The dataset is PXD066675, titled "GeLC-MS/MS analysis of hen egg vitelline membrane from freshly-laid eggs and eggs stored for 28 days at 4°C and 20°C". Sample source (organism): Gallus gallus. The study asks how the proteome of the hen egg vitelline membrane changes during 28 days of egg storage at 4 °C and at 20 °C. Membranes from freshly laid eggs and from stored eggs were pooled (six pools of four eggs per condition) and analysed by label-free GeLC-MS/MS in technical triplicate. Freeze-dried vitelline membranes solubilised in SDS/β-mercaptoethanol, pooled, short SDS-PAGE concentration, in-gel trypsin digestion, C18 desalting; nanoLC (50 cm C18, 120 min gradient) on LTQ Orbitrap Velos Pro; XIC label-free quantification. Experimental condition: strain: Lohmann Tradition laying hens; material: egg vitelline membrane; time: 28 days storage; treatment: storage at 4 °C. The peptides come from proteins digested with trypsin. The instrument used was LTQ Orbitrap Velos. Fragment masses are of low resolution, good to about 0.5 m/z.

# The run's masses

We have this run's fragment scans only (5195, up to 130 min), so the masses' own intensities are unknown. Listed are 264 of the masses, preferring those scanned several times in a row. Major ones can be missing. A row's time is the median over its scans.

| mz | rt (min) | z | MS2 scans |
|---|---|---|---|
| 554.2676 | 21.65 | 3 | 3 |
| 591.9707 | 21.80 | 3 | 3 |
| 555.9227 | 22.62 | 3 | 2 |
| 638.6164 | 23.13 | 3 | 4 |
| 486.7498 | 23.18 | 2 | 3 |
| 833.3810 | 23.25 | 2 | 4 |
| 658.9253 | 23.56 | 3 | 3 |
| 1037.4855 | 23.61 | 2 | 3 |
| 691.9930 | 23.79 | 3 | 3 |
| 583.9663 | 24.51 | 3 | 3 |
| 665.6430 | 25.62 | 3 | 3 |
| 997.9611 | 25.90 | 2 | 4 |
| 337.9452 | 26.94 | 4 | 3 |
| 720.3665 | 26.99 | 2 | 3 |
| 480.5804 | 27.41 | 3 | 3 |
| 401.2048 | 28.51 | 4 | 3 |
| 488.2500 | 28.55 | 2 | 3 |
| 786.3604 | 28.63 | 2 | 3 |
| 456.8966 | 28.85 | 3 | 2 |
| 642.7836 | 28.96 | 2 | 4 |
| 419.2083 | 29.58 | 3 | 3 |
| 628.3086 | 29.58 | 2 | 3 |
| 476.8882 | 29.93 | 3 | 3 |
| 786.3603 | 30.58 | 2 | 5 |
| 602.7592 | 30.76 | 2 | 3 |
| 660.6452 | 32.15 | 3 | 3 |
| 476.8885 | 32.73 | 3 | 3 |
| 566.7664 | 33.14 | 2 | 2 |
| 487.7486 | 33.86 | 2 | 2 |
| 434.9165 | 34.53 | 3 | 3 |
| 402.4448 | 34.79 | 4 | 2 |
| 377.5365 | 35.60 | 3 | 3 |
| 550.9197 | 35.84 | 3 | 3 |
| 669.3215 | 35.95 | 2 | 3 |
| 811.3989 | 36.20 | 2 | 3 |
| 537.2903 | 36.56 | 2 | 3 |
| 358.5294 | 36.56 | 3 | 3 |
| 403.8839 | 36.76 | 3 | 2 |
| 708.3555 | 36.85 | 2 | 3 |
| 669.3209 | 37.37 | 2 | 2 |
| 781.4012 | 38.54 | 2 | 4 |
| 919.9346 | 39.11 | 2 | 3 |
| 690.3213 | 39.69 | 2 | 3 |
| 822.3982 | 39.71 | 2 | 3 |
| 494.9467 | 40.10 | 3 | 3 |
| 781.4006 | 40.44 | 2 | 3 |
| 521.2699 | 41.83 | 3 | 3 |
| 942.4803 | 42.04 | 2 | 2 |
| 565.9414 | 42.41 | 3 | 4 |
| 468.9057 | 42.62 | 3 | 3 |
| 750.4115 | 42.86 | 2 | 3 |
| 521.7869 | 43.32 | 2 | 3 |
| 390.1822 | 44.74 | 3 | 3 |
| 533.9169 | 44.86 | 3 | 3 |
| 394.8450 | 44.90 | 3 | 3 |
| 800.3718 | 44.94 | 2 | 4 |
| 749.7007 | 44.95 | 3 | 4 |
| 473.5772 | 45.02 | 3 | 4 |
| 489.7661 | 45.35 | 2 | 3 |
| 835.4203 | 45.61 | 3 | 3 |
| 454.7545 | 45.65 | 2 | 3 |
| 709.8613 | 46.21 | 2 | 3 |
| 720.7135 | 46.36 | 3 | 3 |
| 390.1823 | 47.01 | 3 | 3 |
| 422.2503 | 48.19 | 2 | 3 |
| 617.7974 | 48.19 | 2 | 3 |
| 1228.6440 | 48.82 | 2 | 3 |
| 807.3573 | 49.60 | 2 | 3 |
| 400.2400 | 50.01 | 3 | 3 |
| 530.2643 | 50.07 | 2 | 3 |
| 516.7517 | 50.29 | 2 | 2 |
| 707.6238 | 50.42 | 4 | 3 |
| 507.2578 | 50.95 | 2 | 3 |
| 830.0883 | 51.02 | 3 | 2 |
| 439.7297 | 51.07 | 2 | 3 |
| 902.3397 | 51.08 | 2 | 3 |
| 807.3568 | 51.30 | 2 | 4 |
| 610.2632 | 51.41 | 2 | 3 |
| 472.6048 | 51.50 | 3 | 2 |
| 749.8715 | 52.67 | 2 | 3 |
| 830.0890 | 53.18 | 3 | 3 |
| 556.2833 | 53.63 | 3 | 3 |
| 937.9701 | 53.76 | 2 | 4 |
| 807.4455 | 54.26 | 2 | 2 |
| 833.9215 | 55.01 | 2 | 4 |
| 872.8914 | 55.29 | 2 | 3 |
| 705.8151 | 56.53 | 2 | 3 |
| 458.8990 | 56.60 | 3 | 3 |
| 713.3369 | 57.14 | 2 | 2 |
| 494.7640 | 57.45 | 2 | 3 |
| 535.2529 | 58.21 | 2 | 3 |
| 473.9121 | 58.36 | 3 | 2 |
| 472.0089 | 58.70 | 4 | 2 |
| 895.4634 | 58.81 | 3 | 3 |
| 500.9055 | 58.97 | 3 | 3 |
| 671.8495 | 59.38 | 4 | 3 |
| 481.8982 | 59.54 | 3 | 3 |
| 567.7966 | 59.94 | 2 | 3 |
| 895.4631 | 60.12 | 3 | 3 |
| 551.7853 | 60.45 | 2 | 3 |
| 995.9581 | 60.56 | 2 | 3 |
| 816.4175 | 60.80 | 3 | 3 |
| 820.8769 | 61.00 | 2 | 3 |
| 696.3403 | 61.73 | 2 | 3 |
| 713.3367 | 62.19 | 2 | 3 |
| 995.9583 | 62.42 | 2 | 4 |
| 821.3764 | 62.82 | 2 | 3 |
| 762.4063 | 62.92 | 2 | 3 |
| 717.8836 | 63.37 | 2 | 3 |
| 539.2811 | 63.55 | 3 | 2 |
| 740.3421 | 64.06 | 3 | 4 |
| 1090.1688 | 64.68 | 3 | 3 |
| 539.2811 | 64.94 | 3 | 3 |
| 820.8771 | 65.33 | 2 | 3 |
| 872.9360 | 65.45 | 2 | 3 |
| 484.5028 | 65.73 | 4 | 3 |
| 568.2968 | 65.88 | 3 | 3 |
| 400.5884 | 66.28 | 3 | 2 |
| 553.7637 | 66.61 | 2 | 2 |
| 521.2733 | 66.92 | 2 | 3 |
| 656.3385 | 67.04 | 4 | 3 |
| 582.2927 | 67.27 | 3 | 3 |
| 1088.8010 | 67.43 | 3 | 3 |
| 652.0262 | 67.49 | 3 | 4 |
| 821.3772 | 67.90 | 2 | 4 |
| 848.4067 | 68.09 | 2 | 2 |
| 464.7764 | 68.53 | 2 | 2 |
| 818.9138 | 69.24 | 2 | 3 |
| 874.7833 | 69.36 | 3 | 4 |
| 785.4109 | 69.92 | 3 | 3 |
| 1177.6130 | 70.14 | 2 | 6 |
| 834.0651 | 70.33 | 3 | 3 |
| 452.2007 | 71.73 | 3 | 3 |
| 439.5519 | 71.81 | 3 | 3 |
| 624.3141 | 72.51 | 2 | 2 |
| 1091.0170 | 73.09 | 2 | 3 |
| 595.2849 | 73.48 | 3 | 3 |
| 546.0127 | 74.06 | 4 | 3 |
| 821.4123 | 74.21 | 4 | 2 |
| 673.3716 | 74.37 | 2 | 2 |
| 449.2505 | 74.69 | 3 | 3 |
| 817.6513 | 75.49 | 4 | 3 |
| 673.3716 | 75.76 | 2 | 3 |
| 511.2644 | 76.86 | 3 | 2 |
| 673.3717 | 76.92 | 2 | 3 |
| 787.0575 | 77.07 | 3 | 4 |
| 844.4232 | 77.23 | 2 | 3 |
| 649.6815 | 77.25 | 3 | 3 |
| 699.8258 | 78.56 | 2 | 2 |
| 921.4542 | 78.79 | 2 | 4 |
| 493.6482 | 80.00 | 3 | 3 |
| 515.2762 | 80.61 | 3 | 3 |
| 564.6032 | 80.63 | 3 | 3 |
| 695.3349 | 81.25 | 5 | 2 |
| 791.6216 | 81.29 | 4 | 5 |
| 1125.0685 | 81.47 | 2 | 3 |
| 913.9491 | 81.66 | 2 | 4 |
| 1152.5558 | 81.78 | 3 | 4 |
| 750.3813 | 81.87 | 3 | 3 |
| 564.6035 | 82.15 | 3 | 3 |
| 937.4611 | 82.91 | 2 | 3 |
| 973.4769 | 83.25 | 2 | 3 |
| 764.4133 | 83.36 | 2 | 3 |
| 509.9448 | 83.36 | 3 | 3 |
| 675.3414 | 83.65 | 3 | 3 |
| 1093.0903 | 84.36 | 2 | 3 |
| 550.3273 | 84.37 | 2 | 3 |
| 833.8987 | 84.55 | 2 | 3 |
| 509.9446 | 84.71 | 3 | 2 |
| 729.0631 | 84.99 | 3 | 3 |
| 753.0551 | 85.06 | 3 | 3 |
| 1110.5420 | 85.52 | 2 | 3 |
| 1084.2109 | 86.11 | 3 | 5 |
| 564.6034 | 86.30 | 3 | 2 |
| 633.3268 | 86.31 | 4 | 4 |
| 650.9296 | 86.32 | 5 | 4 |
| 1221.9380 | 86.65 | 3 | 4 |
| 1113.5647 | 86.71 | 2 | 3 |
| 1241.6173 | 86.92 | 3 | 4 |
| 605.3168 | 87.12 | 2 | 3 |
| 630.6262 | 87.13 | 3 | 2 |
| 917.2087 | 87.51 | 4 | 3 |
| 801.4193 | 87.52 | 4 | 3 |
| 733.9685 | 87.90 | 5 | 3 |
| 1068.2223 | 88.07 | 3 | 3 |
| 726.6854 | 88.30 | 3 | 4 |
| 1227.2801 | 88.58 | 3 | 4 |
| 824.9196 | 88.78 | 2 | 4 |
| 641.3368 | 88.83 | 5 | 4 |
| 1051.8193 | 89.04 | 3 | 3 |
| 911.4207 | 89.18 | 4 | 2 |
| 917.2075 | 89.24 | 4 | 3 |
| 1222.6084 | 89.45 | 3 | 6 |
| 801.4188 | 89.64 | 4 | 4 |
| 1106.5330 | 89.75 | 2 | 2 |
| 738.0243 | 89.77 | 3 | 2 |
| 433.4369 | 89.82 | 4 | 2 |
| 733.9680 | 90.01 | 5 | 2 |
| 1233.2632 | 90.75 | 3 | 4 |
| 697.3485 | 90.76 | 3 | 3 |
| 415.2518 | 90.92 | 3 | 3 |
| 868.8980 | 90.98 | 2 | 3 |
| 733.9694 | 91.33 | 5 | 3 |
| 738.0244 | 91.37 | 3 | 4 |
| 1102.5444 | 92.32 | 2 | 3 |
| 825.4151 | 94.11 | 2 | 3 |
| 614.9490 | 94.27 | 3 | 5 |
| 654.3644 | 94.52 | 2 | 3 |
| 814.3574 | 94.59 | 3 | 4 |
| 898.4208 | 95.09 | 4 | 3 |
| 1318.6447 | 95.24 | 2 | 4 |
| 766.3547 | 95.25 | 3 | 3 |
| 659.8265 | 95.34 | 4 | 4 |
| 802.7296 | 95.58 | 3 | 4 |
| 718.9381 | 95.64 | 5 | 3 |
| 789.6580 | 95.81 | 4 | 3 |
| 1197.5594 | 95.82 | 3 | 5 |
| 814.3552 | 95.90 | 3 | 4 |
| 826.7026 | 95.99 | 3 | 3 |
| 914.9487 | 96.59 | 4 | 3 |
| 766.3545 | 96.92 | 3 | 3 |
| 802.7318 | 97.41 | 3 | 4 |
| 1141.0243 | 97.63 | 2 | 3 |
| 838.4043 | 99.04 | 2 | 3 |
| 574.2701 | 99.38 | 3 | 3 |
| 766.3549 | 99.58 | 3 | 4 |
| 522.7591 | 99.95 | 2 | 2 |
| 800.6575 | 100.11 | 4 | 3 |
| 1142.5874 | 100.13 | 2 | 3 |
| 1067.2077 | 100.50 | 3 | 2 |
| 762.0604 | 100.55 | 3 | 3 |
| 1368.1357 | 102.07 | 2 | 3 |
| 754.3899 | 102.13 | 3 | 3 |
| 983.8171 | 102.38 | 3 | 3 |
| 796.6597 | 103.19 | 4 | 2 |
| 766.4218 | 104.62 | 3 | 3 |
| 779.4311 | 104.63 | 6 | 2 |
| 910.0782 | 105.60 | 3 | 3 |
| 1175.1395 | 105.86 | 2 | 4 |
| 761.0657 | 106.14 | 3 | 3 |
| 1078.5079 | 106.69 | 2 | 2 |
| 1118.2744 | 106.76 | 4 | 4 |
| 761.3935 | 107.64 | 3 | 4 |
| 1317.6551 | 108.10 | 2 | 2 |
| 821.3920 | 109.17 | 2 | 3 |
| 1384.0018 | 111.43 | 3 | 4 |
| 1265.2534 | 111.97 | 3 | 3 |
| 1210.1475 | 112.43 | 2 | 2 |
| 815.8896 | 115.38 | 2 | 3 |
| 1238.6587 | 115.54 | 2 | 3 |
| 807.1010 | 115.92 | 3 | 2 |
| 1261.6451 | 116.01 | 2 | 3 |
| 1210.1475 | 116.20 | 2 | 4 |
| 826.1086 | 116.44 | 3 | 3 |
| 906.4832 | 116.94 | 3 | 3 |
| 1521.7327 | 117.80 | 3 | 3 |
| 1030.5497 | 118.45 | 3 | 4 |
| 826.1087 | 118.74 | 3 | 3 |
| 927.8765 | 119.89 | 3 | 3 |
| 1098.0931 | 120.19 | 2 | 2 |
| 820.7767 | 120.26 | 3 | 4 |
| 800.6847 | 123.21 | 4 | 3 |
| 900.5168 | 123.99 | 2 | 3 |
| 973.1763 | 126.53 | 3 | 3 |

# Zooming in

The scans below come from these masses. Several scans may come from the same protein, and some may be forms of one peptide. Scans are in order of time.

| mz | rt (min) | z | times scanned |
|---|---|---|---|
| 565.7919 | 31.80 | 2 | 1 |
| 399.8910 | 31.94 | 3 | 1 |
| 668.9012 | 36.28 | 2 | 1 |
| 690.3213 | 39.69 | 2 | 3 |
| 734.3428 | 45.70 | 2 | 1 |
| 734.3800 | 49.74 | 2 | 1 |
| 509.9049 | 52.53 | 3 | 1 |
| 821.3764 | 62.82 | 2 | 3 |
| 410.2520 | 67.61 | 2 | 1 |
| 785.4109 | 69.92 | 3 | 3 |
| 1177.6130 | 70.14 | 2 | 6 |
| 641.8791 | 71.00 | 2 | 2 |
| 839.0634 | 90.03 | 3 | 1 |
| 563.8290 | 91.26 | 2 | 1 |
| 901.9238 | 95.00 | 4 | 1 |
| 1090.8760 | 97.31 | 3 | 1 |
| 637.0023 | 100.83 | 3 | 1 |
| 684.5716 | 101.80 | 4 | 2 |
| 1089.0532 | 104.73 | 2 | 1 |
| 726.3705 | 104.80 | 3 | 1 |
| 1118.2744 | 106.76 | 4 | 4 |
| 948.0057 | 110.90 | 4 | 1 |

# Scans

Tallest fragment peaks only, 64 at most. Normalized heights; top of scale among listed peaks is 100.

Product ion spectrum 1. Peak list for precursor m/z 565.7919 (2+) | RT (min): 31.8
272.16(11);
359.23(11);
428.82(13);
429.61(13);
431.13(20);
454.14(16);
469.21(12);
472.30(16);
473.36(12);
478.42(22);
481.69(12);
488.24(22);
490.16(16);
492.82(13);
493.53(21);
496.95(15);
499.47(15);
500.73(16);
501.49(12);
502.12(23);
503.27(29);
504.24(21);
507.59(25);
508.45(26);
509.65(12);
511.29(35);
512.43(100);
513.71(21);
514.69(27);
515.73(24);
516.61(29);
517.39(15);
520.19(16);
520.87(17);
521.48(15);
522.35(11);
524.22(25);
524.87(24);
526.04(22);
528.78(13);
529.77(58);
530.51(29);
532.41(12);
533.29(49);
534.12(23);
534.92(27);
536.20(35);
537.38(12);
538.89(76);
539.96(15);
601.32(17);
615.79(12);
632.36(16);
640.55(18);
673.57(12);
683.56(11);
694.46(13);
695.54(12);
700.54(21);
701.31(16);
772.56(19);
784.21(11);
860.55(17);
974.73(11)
Rank 1: [+57.0215]-VNC[+57.0215]VGLFHK - very likely
Protein: Chicken beta-microseminoprotein-like 3 (A0A8M0FGD4)
Fragment annotation:
  512.43 b4-H2O
  530.51 b4
  601.32 y5
  683.56 y6-NH3 or b6-NH3
  700.54 y6 or b6
  860.55 y7
  974.73 y8

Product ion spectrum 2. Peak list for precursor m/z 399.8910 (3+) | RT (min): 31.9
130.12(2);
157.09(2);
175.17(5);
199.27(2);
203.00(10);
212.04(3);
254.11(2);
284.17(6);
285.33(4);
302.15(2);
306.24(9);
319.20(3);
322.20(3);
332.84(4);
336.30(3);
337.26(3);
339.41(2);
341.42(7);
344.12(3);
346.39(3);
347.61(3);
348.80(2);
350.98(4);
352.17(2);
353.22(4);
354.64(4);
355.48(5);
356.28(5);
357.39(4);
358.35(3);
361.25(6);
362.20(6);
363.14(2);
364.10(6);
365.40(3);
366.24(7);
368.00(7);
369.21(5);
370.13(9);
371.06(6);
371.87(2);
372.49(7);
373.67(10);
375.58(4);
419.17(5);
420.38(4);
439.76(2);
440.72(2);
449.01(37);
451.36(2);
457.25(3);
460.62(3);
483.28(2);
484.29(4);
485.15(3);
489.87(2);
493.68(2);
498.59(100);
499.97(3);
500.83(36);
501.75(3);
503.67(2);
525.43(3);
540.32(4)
Rank 1: TTVGVELHVSR - near certain
Protein: Zona pellucida glycoprotein 2 (ZP2, A0A8V0YZB1)
Fragment annotation:
  203.00 b2
  302.15 b3
  306.24 y5 2+
  361.25 y3
  449.01 y8 2+
  498.59 y9 2+

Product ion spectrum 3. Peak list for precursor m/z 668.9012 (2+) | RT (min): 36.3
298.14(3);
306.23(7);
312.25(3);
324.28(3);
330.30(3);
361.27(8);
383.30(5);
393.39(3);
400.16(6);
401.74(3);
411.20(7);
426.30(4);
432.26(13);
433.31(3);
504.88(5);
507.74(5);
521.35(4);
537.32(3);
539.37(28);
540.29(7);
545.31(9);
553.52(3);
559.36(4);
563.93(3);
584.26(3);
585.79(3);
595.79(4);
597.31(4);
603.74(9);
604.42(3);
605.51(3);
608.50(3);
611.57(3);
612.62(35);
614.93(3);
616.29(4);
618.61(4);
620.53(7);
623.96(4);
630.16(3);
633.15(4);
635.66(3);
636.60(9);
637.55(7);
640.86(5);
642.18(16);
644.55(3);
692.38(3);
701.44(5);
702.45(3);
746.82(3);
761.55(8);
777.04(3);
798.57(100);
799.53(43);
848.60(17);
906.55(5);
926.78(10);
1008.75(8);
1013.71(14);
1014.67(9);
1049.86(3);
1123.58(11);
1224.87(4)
Rank 1: LPLSKPPLGTASR - near certain
Protein: Collagen alpha-1(XVIII) chain (A0A8V0ZQJ6)
Fragment annotation:
  306.23 b3-H2O
  324.28 b3
  383.30 a4
  393.39 b4-H2O
  521.35 b5-H2O
  539.37 b5
  540.29 b5 iso1
  603.74 y12-H2O 2+
  604.42 y6
  612.62 y12 2+
  618.61 b6-H2O
  636.60 b6
  701.44 y7
  798.57 y8
  799.53 y8 iso1
  926.78 y9
  1013.71 y10
  1014.67 y10 iso1

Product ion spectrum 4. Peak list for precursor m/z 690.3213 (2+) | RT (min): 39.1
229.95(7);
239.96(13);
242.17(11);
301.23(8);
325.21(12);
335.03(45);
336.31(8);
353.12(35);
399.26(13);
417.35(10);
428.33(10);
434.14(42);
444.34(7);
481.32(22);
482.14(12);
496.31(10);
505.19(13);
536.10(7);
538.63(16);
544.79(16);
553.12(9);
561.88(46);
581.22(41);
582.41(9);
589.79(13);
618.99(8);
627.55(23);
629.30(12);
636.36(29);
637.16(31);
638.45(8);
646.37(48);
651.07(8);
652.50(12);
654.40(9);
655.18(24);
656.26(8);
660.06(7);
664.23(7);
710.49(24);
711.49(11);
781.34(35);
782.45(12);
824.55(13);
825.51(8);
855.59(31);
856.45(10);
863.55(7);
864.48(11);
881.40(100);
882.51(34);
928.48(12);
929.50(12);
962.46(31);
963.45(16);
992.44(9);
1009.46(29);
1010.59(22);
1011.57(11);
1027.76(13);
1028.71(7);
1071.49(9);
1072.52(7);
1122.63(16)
Rank 1: EQLQGNEFVC[+57.0215]R - near certain
Protein: Ig-like domain-containing protein (A0A8V0XEJ5)
Fragment annotation:
  229.95 a2
  239.96 b2-H2O
  335.03 y2
  353.12 b3-H2O
  434.14 y3
  481.32 b4-H2O
  505.19 y8 2+
  561.88 y9 2+
  581.22 y4
  582.41 y4 iso1
  710.49 y5
  711.49 y5 iso1
  781.34 b7-H2O
  782.45 b7-H2O iso1
  824.55 y6
  825.51 y6 iso1
  863.55 y7-H2O
  881.40 y7
  882.51 y7 iso1
  928.48 b8-H2O
  929.50 b8-NH3
  992.44 y8-NH3
  1009.46 y8
  1010.59 y8 iso1
  1122.63 y9

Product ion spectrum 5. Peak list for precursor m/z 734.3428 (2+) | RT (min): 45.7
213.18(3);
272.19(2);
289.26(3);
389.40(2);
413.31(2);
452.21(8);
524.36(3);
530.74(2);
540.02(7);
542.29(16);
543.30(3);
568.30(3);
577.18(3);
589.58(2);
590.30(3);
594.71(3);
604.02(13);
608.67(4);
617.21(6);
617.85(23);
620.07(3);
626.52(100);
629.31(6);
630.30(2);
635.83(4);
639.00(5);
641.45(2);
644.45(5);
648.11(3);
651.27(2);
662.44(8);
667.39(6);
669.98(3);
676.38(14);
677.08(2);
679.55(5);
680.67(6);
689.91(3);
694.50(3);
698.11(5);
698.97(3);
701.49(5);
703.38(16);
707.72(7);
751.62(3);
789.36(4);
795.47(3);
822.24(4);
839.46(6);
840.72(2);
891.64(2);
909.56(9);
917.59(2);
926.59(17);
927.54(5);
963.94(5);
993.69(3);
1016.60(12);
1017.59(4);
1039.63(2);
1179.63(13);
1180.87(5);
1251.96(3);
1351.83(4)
Rank 1: TDPDISC[+57.0215]KVYNGV - near certain
Protein: Chicken beta-microseminoprotein-like 3 (A0A8M0FGD4)
Fragment annotation:
  272.19 y3-NH3
  289.26 y3
  452.21 y4
  524.36 b5-H2O
  542.29 b5
  543.30 b5 iso1
  626.52 y11 2+
  629.31 b6
  630.30 b6 iso1
  662.44 y6-NH3
  679.55 y6
  789.36 b7
  839.46 y7
  909.56 y8-NH3
  917.59 b8
  926.59 y8
  927.54 y8 iso1
  1016.60 b9
  1017.59 b9 iso1
  1039.63 y9
  1179.63 b10

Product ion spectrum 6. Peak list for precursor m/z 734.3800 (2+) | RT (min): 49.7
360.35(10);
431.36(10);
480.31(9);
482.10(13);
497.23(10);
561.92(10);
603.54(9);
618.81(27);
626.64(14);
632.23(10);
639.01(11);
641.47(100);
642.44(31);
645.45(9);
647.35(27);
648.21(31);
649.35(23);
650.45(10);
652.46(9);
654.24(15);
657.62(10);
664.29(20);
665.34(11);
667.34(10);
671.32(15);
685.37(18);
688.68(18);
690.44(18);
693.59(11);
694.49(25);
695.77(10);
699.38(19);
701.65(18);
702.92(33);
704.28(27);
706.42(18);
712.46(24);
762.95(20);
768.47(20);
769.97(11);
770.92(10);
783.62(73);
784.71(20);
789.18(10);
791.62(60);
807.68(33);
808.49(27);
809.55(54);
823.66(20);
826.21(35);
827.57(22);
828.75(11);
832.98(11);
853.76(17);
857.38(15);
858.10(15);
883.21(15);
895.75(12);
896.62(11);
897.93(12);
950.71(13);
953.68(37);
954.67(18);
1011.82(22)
Rank 1: SSGPGEGLAAPLAQGR - near certain
Protein: Collagen alpha-1(XVIII) chain (A0A8V0ZQJ6)
Fragment annotation:
  360.35 y3
  431.36 y4
  497.23 b6-H2O
  641.47 y6
  642.44 y6 iso1
  667.34 b8-H2O
  685.37 b8
  694.49 y7-H2O
  712.46 y7
  783.62 y8
  784.71 y8 iso1
  809.55 b10-H2O
  827.57 b10
  828.75 b10 iso1
  953.68 y10
  954.67 y10 iso1

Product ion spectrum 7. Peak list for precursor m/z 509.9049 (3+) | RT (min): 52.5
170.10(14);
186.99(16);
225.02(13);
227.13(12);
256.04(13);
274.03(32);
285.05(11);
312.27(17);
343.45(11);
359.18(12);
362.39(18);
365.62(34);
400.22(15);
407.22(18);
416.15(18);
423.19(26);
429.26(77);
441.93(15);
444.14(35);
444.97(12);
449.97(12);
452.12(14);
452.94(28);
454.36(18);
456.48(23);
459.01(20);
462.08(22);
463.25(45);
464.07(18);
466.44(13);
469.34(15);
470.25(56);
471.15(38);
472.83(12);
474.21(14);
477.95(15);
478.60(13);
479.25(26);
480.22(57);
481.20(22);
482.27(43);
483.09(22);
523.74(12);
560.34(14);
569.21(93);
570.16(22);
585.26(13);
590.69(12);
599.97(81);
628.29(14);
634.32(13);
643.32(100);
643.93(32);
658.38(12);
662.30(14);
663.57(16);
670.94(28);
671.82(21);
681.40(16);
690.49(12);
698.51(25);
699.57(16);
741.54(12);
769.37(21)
Rank 1: ELSWSRAESFC[+57.0215]R - near certain
Protein: Ovocleidin-17 (Q9PRS8)
Fragment annotation:
  429.26 y10 3+
  463.25 y7 2+
  480.22 b8 2+
  482.27 y3
  523.74 b9 2+
  569.21 y4
  570.16 y4 iso1
  585.26 b5-H2O
  599.97 y9 2+
  643.32 y10 2+
  698.51 y5
  769.37 y6

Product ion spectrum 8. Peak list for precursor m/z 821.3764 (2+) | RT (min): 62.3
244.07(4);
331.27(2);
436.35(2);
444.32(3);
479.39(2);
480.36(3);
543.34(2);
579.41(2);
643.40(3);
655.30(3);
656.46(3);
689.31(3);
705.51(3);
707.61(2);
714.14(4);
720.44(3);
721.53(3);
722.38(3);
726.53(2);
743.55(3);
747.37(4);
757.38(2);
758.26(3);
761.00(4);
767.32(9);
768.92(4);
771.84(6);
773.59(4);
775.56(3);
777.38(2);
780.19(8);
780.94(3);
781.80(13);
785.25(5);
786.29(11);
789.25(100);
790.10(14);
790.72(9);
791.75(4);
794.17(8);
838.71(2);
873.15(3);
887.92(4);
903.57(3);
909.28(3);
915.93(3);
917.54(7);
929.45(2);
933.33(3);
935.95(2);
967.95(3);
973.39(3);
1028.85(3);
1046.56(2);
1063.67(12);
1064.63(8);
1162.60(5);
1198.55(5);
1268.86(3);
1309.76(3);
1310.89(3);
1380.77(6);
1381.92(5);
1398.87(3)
Rank 1: M[+15.9949]NAM[+15.9949]VC[+57.0215]C[+57.0215]SLVSIPK - near certain
Protein: Chicken beta-microseminoprotein-like 3 (A0A8M0FGD4)
Fragment annotation:
  444.32 y4
  480.36 b4
  543.34 y5
  579.41 b5
  726.53 y7-NH3
  743.55 y7
  903.57 y8
  1046.56 y9-NH3
  1063.67 y9
  1064.63 y9 iso1
  1162.60 y10
  1198.55 b10
  1309.76 y11
  1310.89 y11 iso1

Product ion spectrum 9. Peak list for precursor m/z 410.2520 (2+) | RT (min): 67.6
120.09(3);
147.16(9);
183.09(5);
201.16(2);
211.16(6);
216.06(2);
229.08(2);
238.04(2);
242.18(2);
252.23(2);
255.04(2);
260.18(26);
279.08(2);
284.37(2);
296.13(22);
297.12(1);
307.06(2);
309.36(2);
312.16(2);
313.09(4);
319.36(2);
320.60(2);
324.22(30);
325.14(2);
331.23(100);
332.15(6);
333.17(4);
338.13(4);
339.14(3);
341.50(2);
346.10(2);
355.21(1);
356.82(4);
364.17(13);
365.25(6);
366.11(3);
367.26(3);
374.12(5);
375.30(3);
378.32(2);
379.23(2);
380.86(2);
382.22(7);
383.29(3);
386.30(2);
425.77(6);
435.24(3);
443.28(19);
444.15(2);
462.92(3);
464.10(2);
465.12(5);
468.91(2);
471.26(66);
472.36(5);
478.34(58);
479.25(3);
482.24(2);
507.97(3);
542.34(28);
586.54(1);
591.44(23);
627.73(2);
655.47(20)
Rank 1: EVLFAIK - very likely
Protein: Cochlin (COCH, O42163)
Fragment annotation:
  120.09 Imm-F
  147.16 y1
  211.16 b2-H2O
  229.08 b2
  242.18 y2-H2O
  260.18 y2
  296.13 y5 2+
  324.22 b3-H2O
  331.23 y3
  471.26 b4-H2O
  472.36 b4-H2O iso1
  478.34 y4
  479.25 y4 iso1
  542.34 b5-H2O
  591.44 y5
  655.47 b6-H2O

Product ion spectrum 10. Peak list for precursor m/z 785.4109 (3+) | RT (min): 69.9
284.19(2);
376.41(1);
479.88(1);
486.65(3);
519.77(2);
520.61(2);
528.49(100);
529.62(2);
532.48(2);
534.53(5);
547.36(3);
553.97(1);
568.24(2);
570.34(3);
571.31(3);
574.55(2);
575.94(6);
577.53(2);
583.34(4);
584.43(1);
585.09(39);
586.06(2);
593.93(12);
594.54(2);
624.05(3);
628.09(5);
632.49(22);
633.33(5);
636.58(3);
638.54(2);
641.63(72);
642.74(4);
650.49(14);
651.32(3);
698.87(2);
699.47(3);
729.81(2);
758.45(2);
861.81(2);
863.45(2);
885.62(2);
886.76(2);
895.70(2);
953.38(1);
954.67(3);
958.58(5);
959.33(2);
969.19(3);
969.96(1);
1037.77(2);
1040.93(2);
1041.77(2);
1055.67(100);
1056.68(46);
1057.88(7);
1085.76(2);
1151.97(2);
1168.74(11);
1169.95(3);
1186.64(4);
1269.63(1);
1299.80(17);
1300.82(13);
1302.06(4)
Rank 1: KGSPAEESVSLTLPPNTVEGSVR - near certain
Protein: Alpha-2-macroglobulin like 1 (A2ML1, A0A8V0ZQ48)
Fragment annotation:
  528.49 y10 2+
  534.53 b11-H2O 2+
  547.36 y5
  570.34 b6
  575.94 y11-H2O 2+
  585.09 y11 2+
  593.93 b12 2+
  641.63 b13-H2O 2+
  650.49 b13 2+
  699.47 b7
  895.70 b18-H2O 2+
  958.58 y9
  969.19 b19 2+
  1041.77 y20 2+
  1055.67 y10
  1056.68 y10 iso1
  1168.74 y11
  1186.64 b12
  1299.80 b13
  1300.82 b13 iso1

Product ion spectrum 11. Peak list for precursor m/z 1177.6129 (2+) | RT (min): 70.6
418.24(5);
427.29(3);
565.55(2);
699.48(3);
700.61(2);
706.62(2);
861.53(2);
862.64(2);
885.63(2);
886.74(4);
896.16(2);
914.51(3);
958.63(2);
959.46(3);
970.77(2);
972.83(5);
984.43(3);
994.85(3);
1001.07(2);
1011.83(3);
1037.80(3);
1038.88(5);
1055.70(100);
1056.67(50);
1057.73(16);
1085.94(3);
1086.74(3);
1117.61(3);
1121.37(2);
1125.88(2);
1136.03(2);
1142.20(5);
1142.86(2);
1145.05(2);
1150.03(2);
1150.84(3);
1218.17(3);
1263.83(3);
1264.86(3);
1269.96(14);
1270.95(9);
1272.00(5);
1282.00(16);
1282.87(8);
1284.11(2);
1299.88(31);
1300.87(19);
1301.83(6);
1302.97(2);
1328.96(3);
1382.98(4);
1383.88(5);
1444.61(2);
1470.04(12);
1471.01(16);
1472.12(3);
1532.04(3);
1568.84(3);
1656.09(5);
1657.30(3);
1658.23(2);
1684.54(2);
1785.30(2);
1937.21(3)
Same neutral mass as scan 10, at another charge. The peaks in common include that scan's b7, b13, y9 and y10.
Rank 1: KGSPAEESVSLTLPPNTVEGSVR - very likely
Protein: Alpha-2-macroglobulin like 1 (A2ML1, A0A8V0ZQ48)
Fragment annotation:
  699.48 b7
  861.53 y8
  885.63 b9
  958.63 y9
  972.83 b10
  1037.80 y10-H2O
  1055.70 y10
  1056.67 y10 iso1
  1150.84 y11-H2O
  1269.96 y12
  1270.95 y12 iso1
  1282.00 b13-H2O
  1299.88 b13
  1300.87 b13 iso1
  1382.98 y13
  1470.04 y14
  1656.09 y16
  1937.21 b19

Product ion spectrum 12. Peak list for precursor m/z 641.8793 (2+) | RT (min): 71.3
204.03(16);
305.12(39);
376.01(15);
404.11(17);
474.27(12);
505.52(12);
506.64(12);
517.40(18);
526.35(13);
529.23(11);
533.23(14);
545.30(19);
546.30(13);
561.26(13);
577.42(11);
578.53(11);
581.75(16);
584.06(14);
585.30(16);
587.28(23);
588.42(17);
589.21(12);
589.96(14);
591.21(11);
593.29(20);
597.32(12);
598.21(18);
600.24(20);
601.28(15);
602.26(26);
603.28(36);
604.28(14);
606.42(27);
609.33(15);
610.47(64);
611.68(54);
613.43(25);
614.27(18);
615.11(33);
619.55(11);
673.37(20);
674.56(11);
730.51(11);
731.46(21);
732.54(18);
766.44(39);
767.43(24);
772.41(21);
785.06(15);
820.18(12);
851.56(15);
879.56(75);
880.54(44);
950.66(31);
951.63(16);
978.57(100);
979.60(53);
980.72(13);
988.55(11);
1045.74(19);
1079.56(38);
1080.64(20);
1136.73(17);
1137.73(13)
Rank 1: RVIFSYLVTGK - near certain
Protein: Alpha-2-macroglobulin like 1 (A2ML1, A0A8V0ZQ48)
Fragment annotation:
  204.03 y2
  305.12 y3
  404.11 y4
  517.40 y5
  585.30 b5-H2O
  603.28 b5
  604.28 b5 iso1
  766.44 b6
  879.56 b7
  880.54 b7 iso1
  978.57 b8
  979.60 b8 iso1
  1079.56 b9
  1080.64 b9 iso1
  1136.73 b10
  1137.73 b10 iso1

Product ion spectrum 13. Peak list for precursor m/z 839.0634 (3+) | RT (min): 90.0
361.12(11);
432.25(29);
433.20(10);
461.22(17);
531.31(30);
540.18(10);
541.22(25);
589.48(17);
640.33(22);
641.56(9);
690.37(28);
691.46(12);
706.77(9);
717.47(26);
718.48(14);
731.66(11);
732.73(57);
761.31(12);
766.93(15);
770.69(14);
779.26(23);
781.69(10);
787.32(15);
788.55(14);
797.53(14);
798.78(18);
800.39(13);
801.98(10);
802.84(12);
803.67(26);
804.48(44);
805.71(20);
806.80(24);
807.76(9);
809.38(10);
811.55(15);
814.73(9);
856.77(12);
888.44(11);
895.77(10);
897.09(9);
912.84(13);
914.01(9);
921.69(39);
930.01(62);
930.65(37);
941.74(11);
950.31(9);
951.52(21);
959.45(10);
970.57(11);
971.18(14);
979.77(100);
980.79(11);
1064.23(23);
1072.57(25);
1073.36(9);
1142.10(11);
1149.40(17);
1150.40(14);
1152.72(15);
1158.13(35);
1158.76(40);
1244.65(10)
Rank 1: SLGNWVC[+57.0215]AAKFESNFNTQATNR - near certain
Protein: Lysozyme C (LYZ, P00698)
Fragment annotation:
  461.22 y4
  589.48 y5
  640.33 b6-NH3
  690.37 y6
  691.46 y6 iso1
  779.26 y13 2+
  800.39 b7-NH3
  804.48 y7
  814.73 y14 2+
  856.77 b15 2+
  888.44 b8
  930.01 y16 2+
  951.52 y8
  959.45 b9
  979.77 y17 2+
  1072.57 y18 2+
  1152.72 y10
  1158.13 y20 2+

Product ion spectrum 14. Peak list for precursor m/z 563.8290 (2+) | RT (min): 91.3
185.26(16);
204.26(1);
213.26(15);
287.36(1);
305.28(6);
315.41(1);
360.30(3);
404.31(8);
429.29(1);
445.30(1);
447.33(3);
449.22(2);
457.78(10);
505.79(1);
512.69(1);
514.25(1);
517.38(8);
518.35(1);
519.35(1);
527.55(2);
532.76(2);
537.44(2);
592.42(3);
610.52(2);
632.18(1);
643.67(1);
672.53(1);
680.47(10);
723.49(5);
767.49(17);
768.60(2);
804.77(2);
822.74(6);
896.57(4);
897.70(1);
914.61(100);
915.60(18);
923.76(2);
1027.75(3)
Against scan 12, the neutral mass is about 156.10 Da lighter. The peaks in common include that scan's y2, y3, y4 and y5. Shifted by that mass: scan 12's b5 to 447.33 (b4 here), b7 to 723.49 (b6 here), b8 to 822.74 (b7 here), b9 to 923.76 (b8 here).
Rank 1: VIFSYLVTGK - near certain
Protein: Alpha-2-macroglobulin like 1 (A2ML1, A0A8V0ZQ48)
Fragment annotation:
  185.26 a2
  204.26 y2
  213.26 b2
  305.28 y3
  360.30 b3
  404.31 y4
  447.33 b4
  457.78 y8 2+
  517.38 y5
  518.35 y5 iso1
  592.42 b5-H2O
  680.47 y6
  723.49 b6
  767.49 y7
  768.60 y7 iso1
  822.74 b7
  896.57 y8-H2O
  897.70 y8-H2O iso1
  914.61 y8
  915.60 y8 iso1
  923.76 b8
  1027.75 y9

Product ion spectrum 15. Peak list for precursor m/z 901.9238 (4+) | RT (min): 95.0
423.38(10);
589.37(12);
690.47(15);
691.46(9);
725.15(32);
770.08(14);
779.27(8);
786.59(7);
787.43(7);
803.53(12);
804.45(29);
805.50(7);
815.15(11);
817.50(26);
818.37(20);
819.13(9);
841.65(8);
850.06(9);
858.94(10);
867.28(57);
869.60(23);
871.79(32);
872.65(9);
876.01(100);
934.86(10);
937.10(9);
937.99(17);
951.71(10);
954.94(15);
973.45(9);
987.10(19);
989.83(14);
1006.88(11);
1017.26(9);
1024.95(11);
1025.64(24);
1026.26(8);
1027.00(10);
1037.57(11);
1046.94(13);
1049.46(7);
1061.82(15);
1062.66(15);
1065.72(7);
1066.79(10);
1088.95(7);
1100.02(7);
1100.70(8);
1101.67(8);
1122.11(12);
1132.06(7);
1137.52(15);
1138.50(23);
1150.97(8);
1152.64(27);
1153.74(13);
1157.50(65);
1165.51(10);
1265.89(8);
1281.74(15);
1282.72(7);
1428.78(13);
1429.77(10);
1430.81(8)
Compared with scan 13, the neutral mass is about 1089.50 Da heavier. Recurring here: scan 13's y5, y6, y7, y8, y10 and y13 2+.
Rank 1: HGLDNYRGYSLGNWVC[+71.0371]AAKFESNFNTQATNR - very likely
Protein: Lysozyme C (LYZ, P00698)
Fragment annotation:
  423.38 b4
  589.37 y5
  690.47 y6
  779.27 y13 2+
  786.59 y7-H2O
  804.45 y7
  805.50 y7 iso1
  817.50 b14 2+
  850.06 y15 2+
  867.28 b15 2+
  934.86 b24 3+
  937.10 y16 2+
  951.71 y8
  989.83 b17 2+
  1024.95 b18 2+
  1061.82 y27 3+
  1065.72 y9
  1088.95 b19 2+
  1100.02 y28 3+
  1152.64 y10
  1153.74 y10 iso1
  1281.74 y11
  1282.72 y11 iso1
  1428.78 y12

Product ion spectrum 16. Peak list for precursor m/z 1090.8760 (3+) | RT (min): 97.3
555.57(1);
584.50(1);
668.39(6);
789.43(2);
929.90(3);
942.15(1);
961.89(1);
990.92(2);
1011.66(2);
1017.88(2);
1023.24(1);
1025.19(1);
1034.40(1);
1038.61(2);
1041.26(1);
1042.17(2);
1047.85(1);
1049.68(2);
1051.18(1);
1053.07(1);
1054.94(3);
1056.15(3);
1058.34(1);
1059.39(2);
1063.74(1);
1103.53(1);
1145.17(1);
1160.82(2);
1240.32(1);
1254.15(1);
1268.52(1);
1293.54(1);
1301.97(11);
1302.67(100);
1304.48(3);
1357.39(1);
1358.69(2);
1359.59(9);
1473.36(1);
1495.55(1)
Rank 1: VVQDLIPWDAGTDSGVTYESPNKPTVPQEK - toss-up
Protein: Spondin-1 (SPON1, Q9W770), if the peptide is right
Fragment annotation:
  668.39 b6
  1038.61 a9
  1301.97 y24 2+
  1358.69 y25 2+

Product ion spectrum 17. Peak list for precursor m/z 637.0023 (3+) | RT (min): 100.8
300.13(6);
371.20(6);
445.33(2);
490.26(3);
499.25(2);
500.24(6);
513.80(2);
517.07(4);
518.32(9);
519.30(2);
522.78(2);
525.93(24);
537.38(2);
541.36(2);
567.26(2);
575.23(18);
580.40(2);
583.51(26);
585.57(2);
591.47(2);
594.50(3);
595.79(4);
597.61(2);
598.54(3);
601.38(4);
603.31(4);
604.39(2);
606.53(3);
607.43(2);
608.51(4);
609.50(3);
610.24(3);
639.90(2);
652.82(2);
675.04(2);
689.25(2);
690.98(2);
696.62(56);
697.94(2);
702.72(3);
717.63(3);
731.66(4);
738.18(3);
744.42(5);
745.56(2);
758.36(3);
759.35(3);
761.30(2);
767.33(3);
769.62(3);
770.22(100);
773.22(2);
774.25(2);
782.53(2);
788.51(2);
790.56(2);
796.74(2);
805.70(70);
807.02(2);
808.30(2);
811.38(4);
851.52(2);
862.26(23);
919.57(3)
Rank 1: ADIAFLIDGSYNIGQRR - near certain
Protein: Cochlin (COCH, O42163)
Fragment annotation:
  300.13 b3
  371.20 b4
  518.32 b5
  519.30 b5 iso1
  525.93 y9 2+
  583.51 y10 2+
  639.90 y11 2+
  696.62 y12 2+
  744.42 b7
  745.56 b7 iso1
  770.22 y13 2+
  805.70 y14 2+
  862.26 y15 2+
  919.57 y16 2+

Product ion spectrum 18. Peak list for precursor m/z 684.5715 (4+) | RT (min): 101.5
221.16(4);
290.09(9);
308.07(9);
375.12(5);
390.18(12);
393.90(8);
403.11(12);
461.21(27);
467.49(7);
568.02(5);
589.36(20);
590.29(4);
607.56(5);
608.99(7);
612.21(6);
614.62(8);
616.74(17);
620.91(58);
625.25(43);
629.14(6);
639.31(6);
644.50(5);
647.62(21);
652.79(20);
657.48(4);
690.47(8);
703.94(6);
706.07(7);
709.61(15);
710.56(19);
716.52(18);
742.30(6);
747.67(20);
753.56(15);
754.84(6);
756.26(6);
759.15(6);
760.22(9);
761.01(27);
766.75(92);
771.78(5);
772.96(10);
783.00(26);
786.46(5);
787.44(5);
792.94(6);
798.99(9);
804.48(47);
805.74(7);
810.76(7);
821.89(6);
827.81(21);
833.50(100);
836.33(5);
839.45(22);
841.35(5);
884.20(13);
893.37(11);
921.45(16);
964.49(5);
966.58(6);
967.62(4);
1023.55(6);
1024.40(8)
Compared with scan 13, this peptide measures about 220.09 Da heavier. The peaks in common include scan 13's y4, y5, y6 and y7. Moved by the same mass, divided by the ion's charge: scan 13's b15 2+ to 966.58 (b17 2+ here).
Rank 1: GYSLGNWVC[+57.0215]AAKFESNFNTQATNR - very likely
Protein: Lysozyme C (LYZ, P00698)
Fragment annotation:
  221.16 b2
  290.09 b3-H2O
  308.07 b3
  390.18 y3
  403.11 b4-H2O or y7 2+
  461.21 y4
  589.36 y5
  590.29 y5 iso1
  690.47 y6
  753.56 y19 3+
  760.22 b7-H2O
  786.46 y7-H2O
  787.44 y7-NH3
  804.48 y7
  839.45 y22 3+
  884.20 b16-H2O 2+
  966.58 b17 2+
  1023.55 b18 2+

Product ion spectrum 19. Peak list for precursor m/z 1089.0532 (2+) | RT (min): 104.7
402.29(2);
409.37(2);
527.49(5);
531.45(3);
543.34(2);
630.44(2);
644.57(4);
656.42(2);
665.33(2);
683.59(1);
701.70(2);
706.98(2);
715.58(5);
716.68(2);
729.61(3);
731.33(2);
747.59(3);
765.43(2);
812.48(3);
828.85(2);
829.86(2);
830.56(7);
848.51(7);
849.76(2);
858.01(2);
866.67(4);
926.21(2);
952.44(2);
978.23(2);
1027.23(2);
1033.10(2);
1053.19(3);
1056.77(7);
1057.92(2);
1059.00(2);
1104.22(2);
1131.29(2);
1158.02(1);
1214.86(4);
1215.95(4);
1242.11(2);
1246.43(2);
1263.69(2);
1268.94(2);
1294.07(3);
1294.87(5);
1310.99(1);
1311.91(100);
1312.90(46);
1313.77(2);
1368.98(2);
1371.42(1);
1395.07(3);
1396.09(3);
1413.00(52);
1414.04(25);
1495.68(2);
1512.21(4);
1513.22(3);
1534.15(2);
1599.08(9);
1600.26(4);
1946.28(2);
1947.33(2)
Rank 1: WASSFSVTPGTNNLALEAVGR - near certain
Protein: Cochlin (COCH, O42163)
Fragment annotation:
  531.45 y5
  644.57 y6
  715.58 y7
  716.68 y7 iso1
  828.85 y8
  848.51 b8-H2O
  866.67 b8
  1056.77 y10
  1057.92 y10 iso1
  1214.86 y12
  1215.95 y12 iso1
  1294.87 y13-NH3
  1311.91 y13
  1312.90 y13 iso1
  1395.07 y14-H2O
  1413.00 y14
  1414.04 y14 iso1
  1599.08 y16
  1600.26 y16 iso1
  1946.28 b19
  1947.33 b19 iso1

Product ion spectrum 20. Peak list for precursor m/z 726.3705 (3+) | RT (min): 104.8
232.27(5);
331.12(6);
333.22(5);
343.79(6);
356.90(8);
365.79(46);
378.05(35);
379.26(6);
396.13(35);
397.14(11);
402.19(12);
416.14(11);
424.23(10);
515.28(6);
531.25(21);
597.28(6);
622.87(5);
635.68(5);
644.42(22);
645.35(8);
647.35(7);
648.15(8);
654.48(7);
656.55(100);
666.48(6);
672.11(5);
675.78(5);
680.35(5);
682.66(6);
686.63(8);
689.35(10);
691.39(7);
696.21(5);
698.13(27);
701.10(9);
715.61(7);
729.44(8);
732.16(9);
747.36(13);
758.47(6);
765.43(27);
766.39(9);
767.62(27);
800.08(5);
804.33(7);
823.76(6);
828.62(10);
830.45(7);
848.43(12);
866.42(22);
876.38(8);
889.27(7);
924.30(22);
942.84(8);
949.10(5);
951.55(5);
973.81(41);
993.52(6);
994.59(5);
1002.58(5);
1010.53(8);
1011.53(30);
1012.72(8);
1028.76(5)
Same neutral mass as scan 19, at another charge and at about the same time. Shared peaks include scan 19's b8, y5, y6, y7 and y8.
Rank 1: WASSFSVTPGTNNLALEAVGR - near certain
Protein: Cochlin (COCH, O42163)
Fragment annotation:
  232.27 y2
  331.12 y3
  402.19 y4
  531.25 y5
  644.42 y6
  645.35 y6 iso1
  656.55 y13 2+
  698.13 y14-H2O 2+
  715.61 y7
  732.16 b14 2+
  747.36 b7-H2O or y15-H2O 2+
  765.43 b7
  766.39 b7 iso1
  767.62 b15 2+
  800.08 y16 2+
  828.62 y8
  848.43 b8-H2O
  866.42 b8
  924.30 b18 2+
  973.81 b19 2+

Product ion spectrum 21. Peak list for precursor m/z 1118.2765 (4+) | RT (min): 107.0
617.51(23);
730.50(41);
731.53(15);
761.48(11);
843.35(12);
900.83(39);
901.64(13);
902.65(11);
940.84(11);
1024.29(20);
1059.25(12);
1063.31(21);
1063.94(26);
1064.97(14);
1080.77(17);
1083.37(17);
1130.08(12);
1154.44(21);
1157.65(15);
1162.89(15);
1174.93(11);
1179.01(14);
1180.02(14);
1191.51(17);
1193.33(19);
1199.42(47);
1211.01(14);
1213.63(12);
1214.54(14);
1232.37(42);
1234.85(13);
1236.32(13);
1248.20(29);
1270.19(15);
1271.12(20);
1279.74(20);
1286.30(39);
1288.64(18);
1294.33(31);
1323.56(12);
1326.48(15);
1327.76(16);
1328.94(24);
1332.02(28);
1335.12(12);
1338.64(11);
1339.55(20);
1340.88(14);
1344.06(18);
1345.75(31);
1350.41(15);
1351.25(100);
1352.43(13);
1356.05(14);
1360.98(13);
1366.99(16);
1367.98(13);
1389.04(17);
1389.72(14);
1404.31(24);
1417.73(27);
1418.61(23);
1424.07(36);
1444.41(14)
Rank 1: GYSLGNWVC[+57.0215]AAKFESNFNTQATNRNTDGSTDYGILQINSR - very likely
Protein: Lysozyme C (LYZ, P00698)
Fragment annotation:
  617.51 y5
  730.50 y6
  731.53 y6 iso1
  761.48 b7-NH3
  900.83 y8
  901.64 y8 iso1
  1063.94 y9
  1064.97 y9 iso1
  1162.89 y21 2+
  1270.19 y23 2+
  1279.74 y11
  1344.06 y24 2+
  1366.99 y12
  1367.98 y12 iso1
  1424.07 y13
  1444.41 y26 2+

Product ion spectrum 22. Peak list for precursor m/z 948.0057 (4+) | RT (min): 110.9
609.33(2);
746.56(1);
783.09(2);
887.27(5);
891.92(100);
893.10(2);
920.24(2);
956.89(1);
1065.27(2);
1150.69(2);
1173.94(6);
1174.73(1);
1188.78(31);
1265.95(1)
Rank 1: ILPGSEVNLHLQAAPGSTC[+57.0215]AVWAVDQTVFLLKPEK - toss-up
Protein: Alpha-2-macroglobulin like 1 (A2ML1, A0A8V0ZQ48), if the peptide is right
Fragment annotation:
  783.09 y21 3+
  887.27 y15 2+
  1188.78 y33 3+

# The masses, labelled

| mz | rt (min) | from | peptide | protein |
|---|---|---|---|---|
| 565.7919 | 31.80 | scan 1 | [+57.0215]-VNC[+57.0215]VGLFHK | Chicken beta-microseminoprotein-like 3 (A0A8M0FGD4) |
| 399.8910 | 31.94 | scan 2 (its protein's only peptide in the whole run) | TTVGVELHVSR | ZP2 (rests on one peptide) |
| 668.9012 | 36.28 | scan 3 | LPLSKPPLGTASR | Collagen alpha-1(XVIII) chain (A0A8V0ZQJ6) |
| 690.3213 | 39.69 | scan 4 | EQLQGNEFVC[+57.0215]R | Ig-like domain-containing protein (A0A8V0XEJ5) |
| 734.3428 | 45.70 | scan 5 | TDPDISC[+57.0215]KVYNGV | Chicken beta-microseminoprotein-like 3 (A0A8M0FGD4) |
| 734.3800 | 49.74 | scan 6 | SSGPGEGLAAPLAQGR | Collagen alpha-1(XVIII) chain (A0A8V0ZQJ6) |
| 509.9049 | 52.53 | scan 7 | ELSWSRAESFC[+57.0215]R | Ovocleidin-17 (Q9PRS8) |
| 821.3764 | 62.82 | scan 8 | M[+15.9949]NAM[+15.9949]VC[+57.0215]C[+57.0215]SLVSIPK | Chicken beta-microseminoprotein-like 3 (A0A8M0FGD4) |
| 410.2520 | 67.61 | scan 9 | EVLFAIK | COCH |
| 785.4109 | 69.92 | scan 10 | KGSPAEESVSLTLPPNTVEGSVR | A2ML1 |
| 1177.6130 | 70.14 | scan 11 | KGSPAEESVSLTLPPNTVEGSVR | A2ML1 |
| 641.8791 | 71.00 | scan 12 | RVIFSYLVTGK | A2ML1 |
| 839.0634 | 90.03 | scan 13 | SLGNWVC[+57.0215]AAKFESNFNTQATNR | LYZ |
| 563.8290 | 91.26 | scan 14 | VIFSYLVTGK | A2ML1 |
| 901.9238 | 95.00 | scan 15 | HGLDNYRGYSLGNWVC[+71.0371]AAKFESNFNTQATNR | LYZ |
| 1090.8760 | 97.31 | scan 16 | VVQDLIPWDAGTDSGVTYESPNKPTVPQEK (uncertain) | SPON1, if the peptide is right |
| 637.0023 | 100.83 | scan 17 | ADIAFLIDGSYNIGQRR | COCH |
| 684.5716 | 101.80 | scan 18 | GYSLGNWVC[+57.0215]AAKFESNFNTQATNR | LYZ |
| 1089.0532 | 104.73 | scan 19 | WASSFSVTPGTNNLALEAVGR | COCH |
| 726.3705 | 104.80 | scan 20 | WASSFSVTPGTNNLALEAVGR | COCH |
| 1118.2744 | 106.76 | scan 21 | GYSLGNWVC[+57.0215]AAKFESNFNTQATNRNTDGSTDYGILQINSR | LYZ |
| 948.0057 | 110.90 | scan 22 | ILPGSEVNLHLQAAPGSTC[+57.0215]AVWAVDQTVFLLKPEK (uncertain) | A2ML1, if the peptide is right |

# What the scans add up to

- Scans 1, 5 and 8: 3 peptides of Chicken beta-microseminoprotein-like 3 (A0A8M0FGD4). These scans cover residues 37-50, 55-63 and 74-86 of its 87 residues.
- Scans 3 and 6: 2 peptides of Collagen alpha-1(XVIII) chain (A0A8V0ZQJ6). These scans cover residues 190-202 and 887-902 of its 930 residues.
- Scans 9, 17, 19 and 20: 3 peptides of Cochlin (COCH, O42163). These scans cover residues 113-133, 161-177 and 224-230 of its 547 residues.
- Scans 10, 11, 12 and 14: 3 peptides of Alpha-2-macroglobulin like 1 (A2ML1, A0A8V0ZQ48). These scans cover residues 64-74 and 496-518 of its 1028 residues. Scan 22 may belong here too.
- Scans 13, 15, 18 and 21: 4 peptides of Lysozyme C (LYZ, P00698). These scans cover residues 33-79 of its 147 residues.